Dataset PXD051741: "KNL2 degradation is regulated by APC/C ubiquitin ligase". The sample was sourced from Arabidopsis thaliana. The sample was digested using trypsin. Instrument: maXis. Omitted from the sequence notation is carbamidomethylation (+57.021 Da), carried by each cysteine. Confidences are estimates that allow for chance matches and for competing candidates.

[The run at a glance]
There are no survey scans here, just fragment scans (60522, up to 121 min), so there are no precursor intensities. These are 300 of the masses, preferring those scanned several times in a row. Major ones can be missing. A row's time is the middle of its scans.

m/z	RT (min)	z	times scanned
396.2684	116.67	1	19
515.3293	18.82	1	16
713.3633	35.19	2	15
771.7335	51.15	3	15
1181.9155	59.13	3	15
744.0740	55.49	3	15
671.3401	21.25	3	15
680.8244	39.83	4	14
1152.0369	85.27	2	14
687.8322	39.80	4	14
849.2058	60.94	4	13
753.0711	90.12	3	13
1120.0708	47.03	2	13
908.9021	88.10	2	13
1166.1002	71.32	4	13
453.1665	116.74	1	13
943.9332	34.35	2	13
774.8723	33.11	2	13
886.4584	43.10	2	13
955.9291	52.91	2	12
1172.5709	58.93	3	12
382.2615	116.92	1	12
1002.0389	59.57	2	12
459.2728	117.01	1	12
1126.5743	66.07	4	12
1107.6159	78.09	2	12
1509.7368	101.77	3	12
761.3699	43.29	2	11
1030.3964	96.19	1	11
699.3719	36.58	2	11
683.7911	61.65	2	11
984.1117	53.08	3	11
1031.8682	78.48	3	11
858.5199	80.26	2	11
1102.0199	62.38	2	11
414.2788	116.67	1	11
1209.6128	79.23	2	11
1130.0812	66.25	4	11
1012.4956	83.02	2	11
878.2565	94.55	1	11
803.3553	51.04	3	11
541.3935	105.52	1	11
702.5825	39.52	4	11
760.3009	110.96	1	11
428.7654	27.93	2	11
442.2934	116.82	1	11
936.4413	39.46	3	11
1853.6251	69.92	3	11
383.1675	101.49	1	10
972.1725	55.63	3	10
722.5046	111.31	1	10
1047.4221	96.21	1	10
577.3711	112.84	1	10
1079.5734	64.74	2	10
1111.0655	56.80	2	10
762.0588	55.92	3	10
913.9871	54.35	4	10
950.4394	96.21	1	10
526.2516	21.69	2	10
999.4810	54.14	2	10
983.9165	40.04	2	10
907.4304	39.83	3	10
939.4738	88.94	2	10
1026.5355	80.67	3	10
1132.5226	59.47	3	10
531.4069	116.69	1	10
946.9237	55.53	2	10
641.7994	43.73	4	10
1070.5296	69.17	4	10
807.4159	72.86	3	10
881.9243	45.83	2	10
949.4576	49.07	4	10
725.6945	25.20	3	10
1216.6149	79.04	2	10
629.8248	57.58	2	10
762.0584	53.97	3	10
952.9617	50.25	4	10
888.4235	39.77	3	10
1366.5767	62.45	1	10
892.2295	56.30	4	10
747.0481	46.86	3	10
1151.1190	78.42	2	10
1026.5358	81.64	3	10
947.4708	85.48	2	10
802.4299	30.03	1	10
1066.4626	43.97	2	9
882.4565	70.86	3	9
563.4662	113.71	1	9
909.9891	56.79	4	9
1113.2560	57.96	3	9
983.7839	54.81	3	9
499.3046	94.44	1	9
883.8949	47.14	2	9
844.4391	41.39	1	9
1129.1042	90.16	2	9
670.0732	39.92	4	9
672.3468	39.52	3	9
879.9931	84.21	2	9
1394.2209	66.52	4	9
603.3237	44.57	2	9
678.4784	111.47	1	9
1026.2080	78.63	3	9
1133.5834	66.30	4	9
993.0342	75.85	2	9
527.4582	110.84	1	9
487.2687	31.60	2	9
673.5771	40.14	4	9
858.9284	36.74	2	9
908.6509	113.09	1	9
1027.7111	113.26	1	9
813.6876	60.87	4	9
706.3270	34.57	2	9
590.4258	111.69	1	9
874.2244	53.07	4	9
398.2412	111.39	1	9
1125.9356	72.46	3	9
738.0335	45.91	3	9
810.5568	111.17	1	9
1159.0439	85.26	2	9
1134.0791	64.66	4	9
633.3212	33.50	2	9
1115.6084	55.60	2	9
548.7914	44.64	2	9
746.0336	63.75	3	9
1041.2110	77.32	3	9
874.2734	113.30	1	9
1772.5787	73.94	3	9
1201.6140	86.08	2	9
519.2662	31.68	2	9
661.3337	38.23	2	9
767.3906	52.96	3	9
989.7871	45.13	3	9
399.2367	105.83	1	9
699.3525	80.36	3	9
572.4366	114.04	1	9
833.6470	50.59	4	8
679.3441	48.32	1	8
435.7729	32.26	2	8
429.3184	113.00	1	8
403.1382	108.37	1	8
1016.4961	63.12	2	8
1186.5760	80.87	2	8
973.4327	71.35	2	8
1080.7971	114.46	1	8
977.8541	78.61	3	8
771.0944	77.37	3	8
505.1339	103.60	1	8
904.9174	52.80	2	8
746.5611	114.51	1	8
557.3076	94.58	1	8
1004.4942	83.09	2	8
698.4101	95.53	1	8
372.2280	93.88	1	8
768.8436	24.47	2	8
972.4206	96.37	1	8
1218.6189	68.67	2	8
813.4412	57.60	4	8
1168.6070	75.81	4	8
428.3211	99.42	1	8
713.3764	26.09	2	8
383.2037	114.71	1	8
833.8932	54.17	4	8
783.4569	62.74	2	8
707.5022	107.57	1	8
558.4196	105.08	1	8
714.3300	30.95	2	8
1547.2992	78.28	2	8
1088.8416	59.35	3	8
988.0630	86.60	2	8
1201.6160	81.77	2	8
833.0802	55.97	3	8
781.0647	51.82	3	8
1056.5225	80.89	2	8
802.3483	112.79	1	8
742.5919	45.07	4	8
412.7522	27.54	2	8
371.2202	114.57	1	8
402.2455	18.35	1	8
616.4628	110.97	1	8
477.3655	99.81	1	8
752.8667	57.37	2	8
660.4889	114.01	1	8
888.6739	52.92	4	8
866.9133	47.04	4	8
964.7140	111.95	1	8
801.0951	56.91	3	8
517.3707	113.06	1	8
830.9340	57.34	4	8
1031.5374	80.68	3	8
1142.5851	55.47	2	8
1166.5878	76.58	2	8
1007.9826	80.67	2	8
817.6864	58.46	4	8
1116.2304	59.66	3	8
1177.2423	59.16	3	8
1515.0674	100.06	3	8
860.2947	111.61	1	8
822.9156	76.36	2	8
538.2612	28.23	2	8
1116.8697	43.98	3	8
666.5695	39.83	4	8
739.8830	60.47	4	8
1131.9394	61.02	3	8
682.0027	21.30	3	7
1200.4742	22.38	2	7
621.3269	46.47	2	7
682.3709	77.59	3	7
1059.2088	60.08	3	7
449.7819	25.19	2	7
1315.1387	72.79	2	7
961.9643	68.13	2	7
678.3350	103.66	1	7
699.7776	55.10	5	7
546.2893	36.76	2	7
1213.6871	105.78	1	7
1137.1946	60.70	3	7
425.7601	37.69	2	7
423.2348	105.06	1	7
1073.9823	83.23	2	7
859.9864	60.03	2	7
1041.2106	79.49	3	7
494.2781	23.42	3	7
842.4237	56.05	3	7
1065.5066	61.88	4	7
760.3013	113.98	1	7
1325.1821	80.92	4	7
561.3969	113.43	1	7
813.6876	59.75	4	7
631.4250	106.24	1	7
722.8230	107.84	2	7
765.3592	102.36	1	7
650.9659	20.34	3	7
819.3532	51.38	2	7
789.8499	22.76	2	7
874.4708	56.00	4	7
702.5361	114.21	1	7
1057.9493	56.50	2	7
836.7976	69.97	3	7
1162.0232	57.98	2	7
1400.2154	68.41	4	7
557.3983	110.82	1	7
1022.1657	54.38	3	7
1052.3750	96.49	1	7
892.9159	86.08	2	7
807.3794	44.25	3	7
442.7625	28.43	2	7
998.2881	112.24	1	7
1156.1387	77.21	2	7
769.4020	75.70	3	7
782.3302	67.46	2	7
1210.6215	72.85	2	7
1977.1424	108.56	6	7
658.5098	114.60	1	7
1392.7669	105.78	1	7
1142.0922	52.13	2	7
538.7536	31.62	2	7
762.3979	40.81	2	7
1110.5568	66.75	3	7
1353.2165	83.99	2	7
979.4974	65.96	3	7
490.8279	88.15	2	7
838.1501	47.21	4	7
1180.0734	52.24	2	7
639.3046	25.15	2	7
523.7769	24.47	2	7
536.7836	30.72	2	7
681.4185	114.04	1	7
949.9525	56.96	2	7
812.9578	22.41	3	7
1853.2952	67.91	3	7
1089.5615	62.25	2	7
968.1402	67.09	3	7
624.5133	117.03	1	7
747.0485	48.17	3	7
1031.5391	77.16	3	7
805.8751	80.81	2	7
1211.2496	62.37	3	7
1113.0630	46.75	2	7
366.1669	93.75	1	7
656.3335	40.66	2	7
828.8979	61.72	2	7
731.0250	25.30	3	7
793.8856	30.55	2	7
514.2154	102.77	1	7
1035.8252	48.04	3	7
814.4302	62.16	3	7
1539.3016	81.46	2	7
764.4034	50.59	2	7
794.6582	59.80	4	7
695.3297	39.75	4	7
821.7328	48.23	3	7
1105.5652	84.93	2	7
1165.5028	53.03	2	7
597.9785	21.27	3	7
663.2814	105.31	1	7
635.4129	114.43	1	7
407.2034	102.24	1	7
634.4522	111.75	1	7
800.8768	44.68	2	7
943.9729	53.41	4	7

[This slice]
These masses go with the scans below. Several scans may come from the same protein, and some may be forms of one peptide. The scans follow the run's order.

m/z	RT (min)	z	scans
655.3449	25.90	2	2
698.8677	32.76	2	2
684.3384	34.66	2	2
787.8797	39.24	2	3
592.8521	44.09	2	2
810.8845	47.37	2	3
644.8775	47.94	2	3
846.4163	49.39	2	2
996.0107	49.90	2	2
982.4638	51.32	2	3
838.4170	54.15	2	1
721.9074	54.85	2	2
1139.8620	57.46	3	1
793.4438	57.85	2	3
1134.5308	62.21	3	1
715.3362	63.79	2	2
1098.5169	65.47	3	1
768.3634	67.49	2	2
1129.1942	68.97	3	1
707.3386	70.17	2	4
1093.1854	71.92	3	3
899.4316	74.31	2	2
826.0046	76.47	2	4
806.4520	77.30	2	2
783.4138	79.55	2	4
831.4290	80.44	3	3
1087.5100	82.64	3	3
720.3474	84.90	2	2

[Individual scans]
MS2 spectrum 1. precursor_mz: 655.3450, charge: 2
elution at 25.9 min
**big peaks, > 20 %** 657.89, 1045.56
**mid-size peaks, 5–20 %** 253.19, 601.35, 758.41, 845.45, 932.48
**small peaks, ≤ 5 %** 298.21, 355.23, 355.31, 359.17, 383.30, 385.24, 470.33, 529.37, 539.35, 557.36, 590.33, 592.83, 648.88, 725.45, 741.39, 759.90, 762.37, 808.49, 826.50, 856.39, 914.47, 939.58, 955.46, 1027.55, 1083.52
Proposed peptides:
1. LIQVSDDGHGIR - 0.90
Protein: DNA mismatch repair protein MLH1 (MLH1, Q9ZRV4)
Interpreted peaks: {"355.23": "b3", "856.39": "y8", "955.46": "y9", "1083.52": "y10"}

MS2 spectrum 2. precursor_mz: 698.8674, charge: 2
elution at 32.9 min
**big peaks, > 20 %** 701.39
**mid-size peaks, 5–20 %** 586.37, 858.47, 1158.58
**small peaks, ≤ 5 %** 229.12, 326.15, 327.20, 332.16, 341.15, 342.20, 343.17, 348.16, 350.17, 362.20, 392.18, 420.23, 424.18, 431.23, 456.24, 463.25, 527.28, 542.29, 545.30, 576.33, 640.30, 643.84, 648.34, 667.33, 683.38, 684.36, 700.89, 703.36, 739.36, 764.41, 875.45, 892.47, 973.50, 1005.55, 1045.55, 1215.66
Proposed peptides:
1. VEYIQSTLTSQK - 0.90
Protein: DNA mismatch repair protein MLH1 (MLH1, Q9ZRV4)
Interpreted peaks: {"229.12": "b2", "362.20": "y3", "392.18": "b3", "463.25": "y4", "576.33": "y5", "764.41": "y7", "875.45": "y8-NH3", "892.47": "y8", "1005.55": "y9"}

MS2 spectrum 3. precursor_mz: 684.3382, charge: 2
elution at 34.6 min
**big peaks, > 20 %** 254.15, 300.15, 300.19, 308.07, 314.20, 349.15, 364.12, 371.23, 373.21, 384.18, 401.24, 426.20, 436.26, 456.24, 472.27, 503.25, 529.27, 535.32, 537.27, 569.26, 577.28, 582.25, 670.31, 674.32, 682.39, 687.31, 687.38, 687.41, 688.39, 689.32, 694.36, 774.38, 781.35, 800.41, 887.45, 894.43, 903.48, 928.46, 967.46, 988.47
Proposed peptides:
1. TLWGHVSNYYK - 0.90
Protein: Exocyst complex component SEC6 (SEC6, Q94AI6)
Interpreted peaks: {"577.28": "y9 2+", "674.32": "y5", "694.36": "b6", "967.46": "y8"}

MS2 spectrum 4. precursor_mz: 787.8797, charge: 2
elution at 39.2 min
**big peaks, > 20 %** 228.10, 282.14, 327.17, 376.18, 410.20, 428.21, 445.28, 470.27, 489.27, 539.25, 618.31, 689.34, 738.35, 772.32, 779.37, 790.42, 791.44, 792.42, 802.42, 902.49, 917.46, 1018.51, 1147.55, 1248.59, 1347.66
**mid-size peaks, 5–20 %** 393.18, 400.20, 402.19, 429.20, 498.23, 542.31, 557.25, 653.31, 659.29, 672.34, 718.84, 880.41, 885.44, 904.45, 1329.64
Proposed peptides: no peptide assigned

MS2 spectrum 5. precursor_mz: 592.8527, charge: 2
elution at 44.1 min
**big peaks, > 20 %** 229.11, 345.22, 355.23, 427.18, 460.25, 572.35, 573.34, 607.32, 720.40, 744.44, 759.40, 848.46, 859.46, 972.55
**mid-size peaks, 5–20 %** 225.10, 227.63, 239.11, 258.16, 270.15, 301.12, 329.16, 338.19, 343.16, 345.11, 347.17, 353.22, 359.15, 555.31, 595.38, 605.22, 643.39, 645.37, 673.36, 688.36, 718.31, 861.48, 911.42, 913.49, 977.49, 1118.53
Proposed peptides:
1. VIIDTAAGVLGR - 0.99
Protein: ABC1 family protein (AN1_LOCUS23228, A0A654G3T7)
Interpreted peaks: {"345.22": "y3", "359.15": "internal DTAA", "572.35": "y6", "643.39": "y7", "744.44": "y8", "859.46": "y9", "972.55": "y10"}

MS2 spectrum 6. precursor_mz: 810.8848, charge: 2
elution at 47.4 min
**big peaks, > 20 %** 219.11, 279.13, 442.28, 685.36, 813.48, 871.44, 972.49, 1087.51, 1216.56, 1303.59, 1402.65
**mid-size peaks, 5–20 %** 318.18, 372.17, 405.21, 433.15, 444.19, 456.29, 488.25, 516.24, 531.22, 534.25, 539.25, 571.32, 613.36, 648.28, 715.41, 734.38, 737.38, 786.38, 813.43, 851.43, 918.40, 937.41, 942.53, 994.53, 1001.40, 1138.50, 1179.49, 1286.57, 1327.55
Proposed peptides:
1. FAVSEDTWNEPLGR - 0.99
Protein: Endoplasmin homolog (HSP90-7, Q9STX5)
Interpreted peaks: {"219.11": "b2", "318.18": "b3", "405.21": "b4", "433.15": "internal SEDT", "442.28": "y4", "516.24": "b5-H2O", "531.22": "internal TWNE", "534.25": "b5", "571.32": "y5", "685.36": "y6", "871.44": "y7", "918.40": "b8-H2O", "972.49": "y8", "1087.51": "y9", "1179.49": "b10", "1216.56": "y10", "1286.57": "y11-NH3", "1303.59": "y11", "1402.65": "y12"}

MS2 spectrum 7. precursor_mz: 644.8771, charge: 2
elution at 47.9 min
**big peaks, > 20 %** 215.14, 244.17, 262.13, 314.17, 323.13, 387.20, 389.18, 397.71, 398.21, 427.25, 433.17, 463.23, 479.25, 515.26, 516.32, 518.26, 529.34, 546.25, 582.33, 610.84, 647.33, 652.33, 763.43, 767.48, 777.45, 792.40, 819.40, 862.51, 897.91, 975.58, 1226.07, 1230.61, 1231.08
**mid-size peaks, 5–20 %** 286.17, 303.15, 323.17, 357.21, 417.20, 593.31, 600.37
Proposed peptides:
1. AIEIVYAATLPK - 0.99
Protein: DNA mismatch repair protein MLH1 (MLH1, Q9ZRV4)
Interpreted peaks: {"244.17": "y2", "314.17": "b3", "357.21": "internal AATL", "427.25": "b4", "529.34": "y5", "600.37": "y6", "763.43": "y7", "862.51": "y8", "975.58": "y9"}

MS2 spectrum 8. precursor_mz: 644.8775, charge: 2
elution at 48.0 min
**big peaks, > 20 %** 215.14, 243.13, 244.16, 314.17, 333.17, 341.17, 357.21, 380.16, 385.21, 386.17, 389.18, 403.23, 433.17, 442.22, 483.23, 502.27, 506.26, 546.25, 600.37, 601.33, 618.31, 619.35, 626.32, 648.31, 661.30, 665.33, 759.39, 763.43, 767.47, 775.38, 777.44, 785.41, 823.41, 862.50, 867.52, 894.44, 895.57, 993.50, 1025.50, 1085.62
The same precursor as scan 7 and at about the same time. Recurring here: scan 7's b3, y2, y6, y7 and y8.
Proposed peptides:
1. AIEIVYAATLPK - 0.90
Protein: DNA mismatch repair protein MLH1 (MLH1, Q9ZRV4)
Interpreted peaks: {"244.16": "y2", "314.17": "b3", "357.21": "internal AATL", "600.37": "y6", "763.43": "y7", "862.50": "y8"}

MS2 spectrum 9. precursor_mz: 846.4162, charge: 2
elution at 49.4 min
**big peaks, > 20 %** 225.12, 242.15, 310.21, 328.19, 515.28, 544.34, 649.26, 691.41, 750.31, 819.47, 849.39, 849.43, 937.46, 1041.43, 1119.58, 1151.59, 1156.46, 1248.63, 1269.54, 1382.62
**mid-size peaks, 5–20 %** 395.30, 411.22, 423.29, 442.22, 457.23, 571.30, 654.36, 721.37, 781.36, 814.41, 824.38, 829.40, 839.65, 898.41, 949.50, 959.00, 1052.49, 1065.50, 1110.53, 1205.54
Proposed peptides:
1. LPVILDQYTPDM[+15.9949]DR - 0.90
Protein: DNA mismatch repair protein MLH1 (MLH1, Q9ZRV4)
Interpreted peaks: {"310.21": "b3", "395.30": "a4", "423.29": "b4", "649.26": "y5", "750.31": "y6", "781.36": "y13-NH3 2+", "1041.43": "y8", "1156.46": "y9", "1205.54": "y10-CH4SO", "1269.54": "y10", "1382.62": "y11"}

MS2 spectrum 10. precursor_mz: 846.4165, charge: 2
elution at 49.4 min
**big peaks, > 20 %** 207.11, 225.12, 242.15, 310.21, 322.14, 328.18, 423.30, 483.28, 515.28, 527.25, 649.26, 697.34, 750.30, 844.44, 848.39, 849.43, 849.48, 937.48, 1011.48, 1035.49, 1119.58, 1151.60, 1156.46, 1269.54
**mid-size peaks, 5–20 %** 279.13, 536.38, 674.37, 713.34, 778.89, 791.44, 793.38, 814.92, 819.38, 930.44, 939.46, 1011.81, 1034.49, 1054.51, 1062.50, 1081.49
The same precursor as scan 9 and at about the same time. The peaks in common include scan 9's b3, b4, y5, y6, y9 and y10.
Proposed peptides:
1. LPVILDQYTPDM[+15.9949]DR - 0.90
Protein: DNA mismatch repair protein MLH1 (MLH1, Q9ZRV4)
Interpreted peaks: {"310.21": "b3", "423.30": "b4", "536.38": "b5", "649.26": "y5", "750.30": "y6", "1156.46": "y9", "1269.54": "y10"}

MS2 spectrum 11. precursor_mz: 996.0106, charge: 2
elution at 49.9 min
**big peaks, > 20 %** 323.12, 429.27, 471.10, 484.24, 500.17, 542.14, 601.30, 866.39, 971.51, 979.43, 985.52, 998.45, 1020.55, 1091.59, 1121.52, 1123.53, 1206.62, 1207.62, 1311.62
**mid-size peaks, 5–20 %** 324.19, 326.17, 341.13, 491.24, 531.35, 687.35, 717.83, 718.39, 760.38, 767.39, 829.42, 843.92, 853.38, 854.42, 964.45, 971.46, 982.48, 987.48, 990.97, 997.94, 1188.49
Proposed peptides:
1. ELVENSLDADSSSISVVVK - 0.60
Protein: DNA mismatch repair protein MLH1 (MLH1, Q9ZRV4), if the peptide is right
Interpreted peaks: {"324.19": "b3-H2O", "531.35": "y5", "767.39": "b7-H2O", "971.46": "b9", "1020.55": "y10", "1091.59": "y11", "1206.62": "y12", "1207.62": "y12 isotope"}

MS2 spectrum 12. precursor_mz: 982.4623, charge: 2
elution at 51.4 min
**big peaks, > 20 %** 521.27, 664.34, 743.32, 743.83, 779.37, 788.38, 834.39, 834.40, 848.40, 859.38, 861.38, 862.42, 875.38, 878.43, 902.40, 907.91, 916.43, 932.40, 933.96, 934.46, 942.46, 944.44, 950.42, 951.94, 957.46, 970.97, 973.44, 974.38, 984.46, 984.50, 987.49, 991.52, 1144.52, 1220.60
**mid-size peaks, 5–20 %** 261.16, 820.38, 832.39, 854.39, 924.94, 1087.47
Proposed peptides: unknown

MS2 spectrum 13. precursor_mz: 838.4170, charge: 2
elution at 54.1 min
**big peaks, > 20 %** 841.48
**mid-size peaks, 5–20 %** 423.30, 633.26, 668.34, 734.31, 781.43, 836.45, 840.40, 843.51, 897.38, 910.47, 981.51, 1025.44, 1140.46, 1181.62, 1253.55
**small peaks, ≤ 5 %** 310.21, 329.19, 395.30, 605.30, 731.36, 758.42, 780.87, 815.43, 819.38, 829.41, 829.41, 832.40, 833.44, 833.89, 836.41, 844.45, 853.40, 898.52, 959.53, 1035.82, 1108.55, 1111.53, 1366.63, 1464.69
Compared with scan 9, this peptide measures about 16.00 Da lighter. Recurring here: that scan's b3 and b4. Shifted by that mass: that scan's y5 to 633.26, y6 to 734.31, y8 to 1025.44, y9 to 1140.46, y10 to 1253.55.
Proposed peptides:
1. LPVILDQYTPDMDR - 0.99
Protein: DNA mismatch repair protein MLH1 (MLH1, Q9ZRV4)
Interpreted peaks: {"310.21": "b3", "395.30": "a4", "423.30": "b4", "633.26": "y5", "734.31": "y6", "829.41": "precursor-H2O 2+", "897.38": "y7", "1025.44": "y8", "1140.46": "y9", "1253.55": "y10", "1366.63": "y11"}

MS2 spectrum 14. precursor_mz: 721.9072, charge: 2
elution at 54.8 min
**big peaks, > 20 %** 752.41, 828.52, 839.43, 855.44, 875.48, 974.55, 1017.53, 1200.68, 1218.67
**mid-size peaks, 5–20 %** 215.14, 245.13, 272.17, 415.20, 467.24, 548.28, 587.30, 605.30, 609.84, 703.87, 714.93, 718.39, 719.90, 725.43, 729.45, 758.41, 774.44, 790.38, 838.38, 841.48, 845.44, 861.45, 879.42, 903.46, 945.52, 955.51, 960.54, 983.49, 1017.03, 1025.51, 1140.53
Proposed peptides:
1. IESADVVIQEIVK - 0.90
Protein: Uncharacterized protein T5M16.14 (T5M16.14, Q9CAQ1)
Interpreted peaks: {"215.14": "a2", "729.45": "y6", "828.52": "y7", "955.51": "b9", "1200.68": "y11"}

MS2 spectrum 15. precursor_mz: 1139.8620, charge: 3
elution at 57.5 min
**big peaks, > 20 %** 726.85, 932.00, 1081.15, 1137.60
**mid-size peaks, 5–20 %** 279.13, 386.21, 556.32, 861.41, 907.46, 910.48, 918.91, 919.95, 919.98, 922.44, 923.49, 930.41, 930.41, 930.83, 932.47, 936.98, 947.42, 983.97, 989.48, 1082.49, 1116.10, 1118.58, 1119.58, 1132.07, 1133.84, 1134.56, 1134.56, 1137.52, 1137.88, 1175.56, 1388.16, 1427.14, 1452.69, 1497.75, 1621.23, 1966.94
Proposed peptides:
1. VVEM[+15.9949]QEILDQQLAEEAAEAEGEGAM[+15.9949]ASVANPR - 0.60
Protein: Exocyst complex component SEC6 (SEC6, Q94AI6), if the peptide is right
Interpreted peaks: {"386.21": "y3", "556.32": "y5", "861.41": "y8", "932.47": "y9", "989.48": "y10", "1133.84": "precursor-H2O 3+", "1175.56": "y12"}

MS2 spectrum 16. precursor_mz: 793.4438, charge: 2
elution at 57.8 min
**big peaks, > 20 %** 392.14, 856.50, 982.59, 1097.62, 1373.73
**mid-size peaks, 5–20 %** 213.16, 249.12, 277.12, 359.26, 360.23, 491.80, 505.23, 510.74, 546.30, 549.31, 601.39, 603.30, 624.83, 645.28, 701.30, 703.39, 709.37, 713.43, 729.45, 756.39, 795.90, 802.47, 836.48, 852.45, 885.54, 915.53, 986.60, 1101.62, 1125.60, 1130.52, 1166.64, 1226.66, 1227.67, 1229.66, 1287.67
Proposed peptides:
1. VIFEDPGVQELLVK - 0.99
Protein: Exocyst complex component SEC6 (SEC6, Q94AI6)
Interpreted peaks: {"213.16": "b2", "249.12": "internal FE-CO", "277.12": "internal FE", "359.26": "y3", "360.23": "b3", "392.14": "internal FED", "491.80": "y9 2+", "505.23": "internal IFED", "549.31": "y10 2+", "601.39": "y5", "729.45": "y6", "885.54": "y8", "982.59": "y9", "1097.62": "y10", "1226.66": "y11", "1373.73": "y12"}

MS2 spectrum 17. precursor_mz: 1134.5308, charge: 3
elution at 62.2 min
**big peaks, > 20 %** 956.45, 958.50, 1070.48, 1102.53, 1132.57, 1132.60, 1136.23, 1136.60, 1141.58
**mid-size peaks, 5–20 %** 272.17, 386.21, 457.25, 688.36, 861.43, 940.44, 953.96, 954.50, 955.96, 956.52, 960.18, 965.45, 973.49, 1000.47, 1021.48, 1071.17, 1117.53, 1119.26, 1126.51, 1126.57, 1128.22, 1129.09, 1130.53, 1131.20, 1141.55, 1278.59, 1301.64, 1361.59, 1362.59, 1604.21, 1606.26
Proposed peptides:
1. VVEM[+15.9949]QEILDQQLAEEAAEAEGEGAMASVANPR - 0.60
Protein: Exocyst complex component SEC6 (SEC6, Q94AI6), if the peptide is right
Interpreted peaks: {"272.17": "y2", "386.21": "y3", "457.25": "y4", "956.45": "y10-NH3", "958.50": "b8", "973.49": "y10", "1102.53": "y11", "1141.55": "y12-H2O"}

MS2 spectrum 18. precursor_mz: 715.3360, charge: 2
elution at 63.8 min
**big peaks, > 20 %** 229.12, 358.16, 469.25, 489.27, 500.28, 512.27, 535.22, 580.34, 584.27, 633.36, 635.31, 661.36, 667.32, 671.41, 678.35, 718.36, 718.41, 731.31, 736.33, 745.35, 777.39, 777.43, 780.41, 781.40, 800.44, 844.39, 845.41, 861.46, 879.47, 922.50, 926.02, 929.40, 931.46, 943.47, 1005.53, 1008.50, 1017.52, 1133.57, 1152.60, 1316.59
Proposed peptides:
1. LDEEVLM[+15.9949]DFFR - 0.99
Protein: Exocyst complex component SEC6 (SEC6, Q94AI6)
Interpreted peaks: {"229.12": "b2", "358.16": "b3", "469.25": "y3", "584.27": "y4", "731.31": "y5", "780.41": "y6-CH4SO", "844.39": "y6", "879.47": "y7-CH4SO", "943.47": "y7", "1316.59": "y10"}

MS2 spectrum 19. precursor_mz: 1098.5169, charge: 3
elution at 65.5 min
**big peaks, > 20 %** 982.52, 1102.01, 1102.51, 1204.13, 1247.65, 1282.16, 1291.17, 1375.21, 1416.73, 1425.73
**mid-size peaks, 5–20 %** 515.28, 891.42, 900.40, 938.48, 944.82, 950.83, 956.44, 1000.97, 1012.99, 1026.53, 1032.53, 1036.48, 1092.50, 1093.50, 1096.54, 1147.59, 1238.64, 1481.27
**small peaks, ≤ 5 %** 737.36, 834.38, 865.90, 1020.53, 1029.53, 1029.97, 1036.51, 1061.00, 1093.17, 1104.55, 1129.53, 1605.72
Proposed peptides:
1. QQANDAQLSTM[+15.9949]VAEQVEQAQAGLESLSSSEK - 0.60
Protein: Exocyst complex component SEC6 (SEC6, Q94AI6), if the peptide is right
Interpreted peaks: {"737.36": "y7", "956.44": "b9", "1036.51": "y10", "1092.50": "precursor-H2O 3+"}

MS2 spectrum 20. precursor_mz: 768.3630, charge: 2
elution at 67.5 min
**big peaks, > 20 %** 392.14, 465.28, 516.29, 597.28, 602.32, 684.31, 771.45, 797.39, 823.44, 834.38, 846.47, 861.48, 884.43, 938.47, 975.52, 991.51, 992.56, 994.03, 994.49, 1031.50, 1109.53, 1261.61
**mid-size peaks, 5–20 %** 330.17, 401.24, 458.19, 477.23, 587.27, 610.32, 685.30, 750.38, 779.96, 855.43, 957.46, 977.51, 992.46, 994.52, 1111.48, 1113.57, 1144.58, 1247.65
Proposed peptides:
1. FEDLFSLSSMGFR - 0.99
Protein: DNA mismatch repair protein MLH1 (MLH1, Q9ZRV4)
Interpreted peaks: {"392.14": "b3", "597.28": "y5", "684.31": "y6", "797.39": "y7", "884.43": "y8", "1031.50": "y9", "1144.58": "y10"}

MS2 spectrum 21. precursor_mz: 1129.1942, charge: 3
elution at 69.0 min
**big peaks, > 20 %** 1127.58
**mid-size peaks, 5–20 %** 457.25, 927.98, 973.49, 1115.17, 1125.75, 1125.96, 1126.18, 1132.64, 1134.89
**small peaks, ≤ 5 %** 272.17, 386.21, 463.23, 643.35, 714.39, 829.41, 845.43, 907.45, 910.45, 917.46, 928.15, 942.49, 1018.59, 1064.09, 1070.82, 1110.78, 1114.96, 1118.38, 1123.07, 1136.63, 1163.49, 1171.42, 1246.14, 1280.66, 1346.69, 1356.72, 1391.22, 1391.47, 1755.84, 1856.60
Proposed peptides:
1. VVEMQEILDQQLAEEAAEAEGEGAMASVANPR - 0.90
Protein: Exocyst complex component SEC6 (SEC6, Q94AI6)
Interpreted peaks: {"272.17": "y2", "386.21": "y3", "457.25": "y4", "643.35": "y6", "714.39": "y7", "829.41": "b7", "845.43": "y8", "942.49": "b8", "973.49": "y10", "1755.84": "b15"}

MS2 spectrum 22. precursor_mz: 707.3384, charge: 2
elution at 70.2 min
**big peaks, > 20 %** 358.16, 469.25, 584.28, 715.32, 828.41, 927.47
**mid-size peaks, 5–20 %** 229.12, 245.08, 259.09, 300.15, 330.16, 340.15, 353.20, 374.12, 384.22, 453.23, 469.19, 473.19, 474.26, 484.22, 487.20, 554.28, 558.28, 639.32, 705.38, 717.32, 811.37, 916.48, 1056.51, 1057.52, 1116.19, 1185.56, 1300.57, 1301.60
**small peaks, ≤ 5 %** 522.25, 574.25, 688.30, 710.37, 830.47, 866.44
Relative to scan 18, the neutral mass is about 16.00 Da lighter. The peaks in common include that scan's b2, b3, y3 and y4. Shifted by that mass: scan 18's y5 to 715.32, y6 to 828.41, y7 to 927.47, y10 to 1300.57.
Proposed peptides:
1. LDEEVLMDFFR - 0.99
Protein: Exocyst complex component SEC6 (SEC6, Q94AI6)
Interpreted peaks: {"229.12": "b2", "245.08": "internal DE", "259.09": "internal EE", "330.16": "a3", "340.15": "b3-H2O", "358.16": "b3", "374.12": "internal DEE", "469.19": "b4-H2O", "469.25": "y3", "473.19": "internal DEEV", "487.20": "b4", "584.28": "y4", "715.32": "y5", "828.41": "y6", "927.47": "y7", "1056.51": "y8", "1185.56": "y9", "1300.57": "y10"}

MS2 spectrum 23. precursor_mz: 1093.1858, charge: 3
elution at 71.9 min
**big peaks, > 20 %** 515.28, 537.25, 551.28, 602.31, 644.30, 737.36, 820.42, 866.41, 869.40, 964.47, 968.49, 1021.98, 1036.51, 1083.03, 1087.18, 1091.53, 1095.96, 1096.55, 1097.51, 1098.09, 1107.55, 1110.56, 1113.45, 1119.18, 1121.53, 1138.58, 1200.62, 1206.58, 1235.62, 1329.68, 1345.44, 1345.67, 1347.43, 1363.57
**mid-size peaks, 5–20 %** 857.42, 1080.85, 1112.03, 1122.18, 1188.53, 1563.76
Proposed peptides:
1. QQANDAQLSTMVAEQVEQAQAGLESLSSSEK - 0.90
Protein: Exocyst complex component SEC6 (SEC6, Q94AI6)
Interpreted peaks: {"537.25": "y5", "737.36": "y7", "866.41": "y8", "869.40": "b8", "1036.51": "y10", "1087.18": "precursor-H2O 3+", "1107.55": "y11", "1188.53": "b11", "1235.62": "y12", "1563.76": "y15"}

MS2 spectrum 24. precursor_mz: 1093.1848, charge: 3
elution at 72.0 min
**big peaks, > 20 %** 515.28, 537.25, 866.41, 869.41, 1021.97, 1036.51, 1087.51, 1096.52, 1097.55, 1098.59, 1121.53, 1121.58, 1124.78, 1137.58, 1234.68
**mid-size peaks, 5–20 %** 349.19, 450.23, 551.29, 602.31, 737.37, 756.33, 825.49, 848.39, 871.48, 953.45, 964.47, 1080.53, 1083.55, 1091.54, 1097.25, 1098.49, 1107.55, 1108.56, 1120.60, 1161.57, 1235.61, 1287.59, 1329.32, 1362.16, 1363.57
Same precursor as scan 23 and at about the same time. The peaks in common include scan 23's b8, y5, y7, y8, y10, y11 and y12.
Proposed peptides:
1. QQANDAQLSTMVAEQVEQAQAGLESLSSSEK - 0.90
Protein: Exocyst complex component SEC6 (SEC6, Q94AI6)
Interpreted peaks: {"537.25": "y5", "737.37": "y7", "756.33": "b7", "848.39": "y8-H2O", "866.41": "y8", "869.41": "b8", "1036.51": "y10", "1087.51": "precursor-NH3 3+", "1107.55": "y11", "1108.56": "y11 isotope", "1161.57": "y22 2+", "1235.61": "y12", "1287.59": "b12"}

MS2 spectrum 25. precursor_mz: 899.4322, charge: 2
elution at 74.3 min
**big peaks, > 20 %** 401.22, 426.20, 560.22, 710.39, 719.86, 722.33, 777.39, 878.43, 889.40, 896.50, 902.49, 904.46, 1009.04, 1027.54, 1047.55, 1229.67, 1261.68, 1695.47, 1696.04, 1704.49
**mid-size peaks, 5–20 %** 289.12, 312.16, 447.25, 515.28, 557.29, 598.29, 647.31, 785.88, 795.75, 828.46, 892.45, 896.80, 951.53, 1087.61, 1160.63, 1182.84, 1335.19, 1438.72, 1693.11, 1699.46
Proposed peptides:
1. LDMPDQAMSVAGLFFR - 0.90
Protein: ABC1 family protein (AN1_LOCUS23228, A0A654G3T7)
Interpreted peaks: {"710.39": "y6", "719.86": "y13 2+", "896.50": "y8", "1027.54": "y9", "1438.72": "y13"}

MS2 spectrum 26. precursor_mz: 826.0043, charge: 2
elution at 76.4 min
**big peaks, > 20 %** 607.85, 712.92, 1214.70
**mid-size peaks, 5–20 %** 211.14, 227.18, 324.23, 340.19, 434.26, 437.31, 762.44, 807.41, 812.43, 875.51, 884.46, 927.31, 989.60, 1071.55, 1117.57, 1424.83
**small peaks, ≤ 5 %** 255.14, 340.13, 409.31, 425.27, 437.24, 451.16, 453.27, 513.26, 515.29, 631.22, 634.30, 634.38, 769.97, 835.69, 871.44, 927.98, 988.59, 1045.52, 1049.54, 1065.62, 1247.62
Proposed peptides:
1. LLPLPELLQSISSIK - 0.99
Protein: Exocyst complex component SEC6 (SEC6, Q94AI6)
Interpreted peaks: {"211.14": "internal LP", "227.18": "b2", "324.23": "b3", "340.19": "internal LPE", "409.31": "a4", "434.26": "y4", "437.24": "internal PLPE", "437.31": "b4", "453.27": "internal LPEL", "607.85": "y11 2+", "634.38": "y6", "712.92": "y13 2+", "762.44": "y7", "875.51": "y8", "988.59": "y9", "1214.70": "y11", "1424.83": "y13"}

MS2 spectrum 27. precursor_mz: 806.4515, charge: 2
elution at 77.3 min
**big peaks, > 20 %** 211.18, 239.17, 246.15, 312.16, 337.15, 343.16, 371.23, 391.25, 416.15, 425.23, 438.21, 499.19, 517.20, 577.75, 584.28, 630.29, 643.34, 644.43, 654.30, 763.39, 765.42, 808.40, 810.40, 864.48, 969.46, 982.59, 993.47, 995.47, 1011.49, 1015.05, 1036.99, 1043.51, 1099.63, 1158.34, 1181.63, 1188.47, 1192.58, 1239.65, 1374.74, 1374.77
Proposed peptides:
1. [+26.0157]-VIFEDPGVQELLVK - 0.30
Protein: Exocyst complex component SEC6 (SEC6, Q94AI6), if the peptide is right
Interpreted peaks: {"211.18": "a2", "239.17": "b2", "982.59": "y9"}

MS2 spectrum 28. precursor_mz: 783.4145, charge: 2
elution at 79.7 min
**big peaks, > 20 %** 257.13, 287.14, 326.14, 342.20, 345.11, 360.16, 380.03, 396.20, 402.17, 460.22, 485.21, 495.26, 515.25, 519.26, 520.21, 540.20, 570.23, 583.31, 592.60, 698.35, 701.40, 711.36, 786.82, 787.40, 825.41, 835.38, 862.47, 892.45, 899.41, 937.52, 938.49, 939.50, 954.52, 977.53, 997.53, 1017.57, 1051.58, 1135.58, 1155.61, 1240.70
Proposed peptides:
1. [+42.0106]-LMDIIINSLYSNK - 0.90
Protein: Endoplasmin homolog (HSP90-7, Q9STX5)
Interpreted peaks: {"342.20": "internal DII", "402.17": "b3", "515.25": "b4", "711.36": "y6", "825.41": "y7", "938.49": "y8", "1051.58": "y9"}

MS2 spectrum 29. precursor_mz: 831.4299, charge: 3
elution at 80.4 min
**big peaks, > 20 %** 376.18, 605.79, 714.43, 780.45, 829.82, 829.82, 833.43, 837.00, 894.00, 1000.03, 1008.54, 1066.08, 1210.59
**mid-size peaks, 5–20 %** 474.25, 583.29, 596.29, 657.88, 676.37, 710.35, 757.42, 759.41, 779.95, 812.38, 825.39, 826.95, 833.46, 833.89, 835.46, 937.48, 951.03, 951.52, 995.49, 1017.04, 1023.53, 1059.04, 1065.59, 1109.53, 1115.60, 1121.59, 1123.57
Proposed peptides:
1. FVEACLEETVVVYVDHLLTQK - 0.90
Protein: Exocyst complex component SEC6 (SEC6, Q94AI6)
Interpreted peaks: {"376.18": "b3", "657.88": "y11 2+", "1023.53": "y17 2+", "1059.04": "b18 2+", "1123.57": "y19 2+"}

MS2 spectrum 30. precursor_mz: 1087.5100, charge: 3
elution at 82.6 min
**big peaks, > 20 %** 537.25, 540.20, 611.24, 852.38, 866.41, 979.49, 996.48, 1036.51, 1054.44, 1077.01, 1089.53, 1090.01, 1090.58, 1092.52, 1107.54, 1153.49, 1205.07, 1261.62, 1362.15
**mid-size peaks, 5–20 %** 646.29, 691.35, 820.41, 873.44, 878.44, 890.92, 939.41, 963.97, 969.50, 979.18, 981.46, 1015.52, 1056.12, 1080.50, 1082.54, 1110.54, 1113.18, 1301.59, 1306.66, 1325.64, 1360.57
Against scan 24, the neutral mass is about 17.02 Da lighter. Recurring here: that scan's y5, y8, y10 and y11. Shifted by that mass: that scan's b8 to 852.38.
Proposed peptides:
1. [-17.0265]-QQANDAQLSTMVAEQVEQAQAGLESLSSSEK - 0.90
Protein: Exocyst complex component SEC6 (SEC6, Q94AI6)
Interpreted peaks: {"537.25": "y5", "540.20": "b5", "611.24": "b6", "852.38": "b8", "866.41": "y8", "939.41": "b9", "979.49": "y9", "1036.51": "y10", "1089.53": "y11-H2O", "1107.54": "y11", "1153.49": "b11-H2O", "1205.07": "y23 2+", "1261.62": "y24 2+", "1306.66": "y13", "1325.64": "y25 2+"}

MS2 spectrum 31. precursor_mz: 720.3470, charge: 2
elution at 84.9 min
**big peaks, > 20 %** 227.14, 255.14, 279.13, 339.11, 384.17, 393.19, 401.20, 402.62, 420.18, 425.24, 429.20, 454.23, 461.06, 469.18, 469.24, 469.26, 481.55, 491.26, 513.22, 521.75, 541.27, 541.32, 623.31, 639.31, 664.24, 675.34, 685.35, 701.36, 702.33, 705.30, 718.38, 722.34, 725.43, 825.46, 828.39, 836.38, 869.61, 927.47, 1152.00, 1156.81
Against scan 22, this peptide measures about 26.02 Da heavier. Shared peaks include that scan's y3, y6 and y7. Shifted by that mass: scan 22's b2 to 255.14, b3 to 384.17, b4 to 513.22.
Proposed peptides:
1. [+26.0157]-LDEEVLMDFFR - 0.85
Protein: Exocyst complex component SEC6 (SEC6, Q94AI6)
Interpreted peaks: {"227.14": "a2", "255.14": "b2", "384.17": "b3", "469.26": "y3", "513.22": "b4", "828.39": "y6", "927.47": "y7"}

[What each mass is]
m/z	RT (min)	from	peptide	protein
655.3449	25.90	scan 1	LIQVSDDGHGIR	MLH1
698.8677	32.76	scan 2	VEYIQSTLTSQK	MLH1
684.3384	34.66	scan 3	TLWGHVSNYYK	SEC6
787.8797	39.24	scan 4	no label	-
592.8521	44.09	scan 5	VIIDTAAGVLGR	ABC1 family protein (A0A654G3T7)
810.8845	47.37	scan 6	FAVSEDTWNEPLGR	HSP90-7
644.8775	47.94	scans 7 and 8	AIEIVYAATLPK	MLH1
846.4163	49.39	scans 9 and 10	LPVILDQYTPDM[+15.9949]DR	MLH1
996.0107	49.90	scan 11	ELVENSLDADSSSISVVVK (uncertain)	MLH1, if the peptide is right
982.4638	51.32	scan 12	no label	-
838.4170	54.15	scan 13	LPVILDQYTPDMDR	MLH1
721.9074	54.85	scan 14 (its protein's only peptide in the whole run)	IESADVVIQEIVK	T5M16.14 (rests on one peptide)
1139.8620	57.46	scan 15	VVEM[+15.9949]QEILDQQLAEEAAEAEGEGAM[+15.9949]ASVANPR (uncertain)	SEC6, if the peptide is right
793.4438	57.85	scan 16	VIFEDPGVQELLVK	SEC6
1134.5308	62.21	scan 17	VVEM[+15.9949]QEILDQQLAEEAAEAEGEGAMASVANPR (uncertain)	SEC6, if the peptide is right
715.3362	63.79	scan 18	LDEEVLM[+15.9949]DFFR	SEC6
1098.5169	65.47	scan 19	QQANDAQLSTM[+15.9949]VAEQVEQAQAGLESLSSSEK (uncertain)	SEC6, if the peptide is right
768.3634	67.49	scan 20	FEDLFSLSSMGFR	MLH1
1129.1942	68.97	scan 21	VVEMQEILDQQLAEEAAEAEGEGAMASVANPR	SEC6
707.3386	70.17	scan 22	LDEEVLMDFFR	SEC6
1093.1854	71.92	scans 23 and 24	QQANDAQLSTMVAEQVEQAQAGLESLSSSEK	SEC6
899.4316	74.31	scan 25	LDMPDQAMSVAGLFFR	ABC1 family protein (A0A654G3T7)
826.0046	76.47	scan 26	LLPLPELLQSISSIK	SEC6
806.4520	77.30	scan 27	[+26.0157]-VIFEDPGVQELLVK (only a guess)	SEC6, if the peptide is right
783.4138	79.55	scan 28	[+42.0106]-LMDIIINSLYSNK	HSP90-7
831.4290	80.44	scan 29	FVEACLEETVVVYVDHLLTQK	SEC6
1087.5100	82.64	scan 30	[-17.0265]-QQANDAQLSTMVAEQVEQAQAGLESLSSSEK	SEC6
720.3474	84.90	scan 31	[+26.0157]-LDEEVLMDFFR	SEC6

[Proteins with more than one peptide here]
- Scans 1, 2, 7, 8, 9, 10, 13 and 20: 5 peptides of DNA mismatch repair protein MLH1 (MLH1, Q9ZRV4). These scans cover residues 79-90, 109-121, 299-310, 372-383 and 592-605 of its 737 residues. Scan 11 may belong here too.
- Scans 3, 16, 18, 21, 22, 23, 24, 26, 29, 30 and 31: 7 peptides of Exocyst complex component SEC6 (SEC6, Q94AI6). These scans cover residues 21-35, 42-72, 186-196, 211-242, 549-562, 600-620 and 633-643 of its 752 residues. Scans 15, 17, 19 and 27 may belong here too.
- Scans 5 and 25: 2 peptides of ABC1 family protein (AN1_LOCUS23228, A0A654G3T7). These scans cover residues 352-367 and 506-517 of its 962 residues.
- Scans 6 and 28: 2 peptides of Endoplasmin homolog (HSP90-7, Q9STX5). These scans cover residues 88-100 and 231-244 of its 823 residues.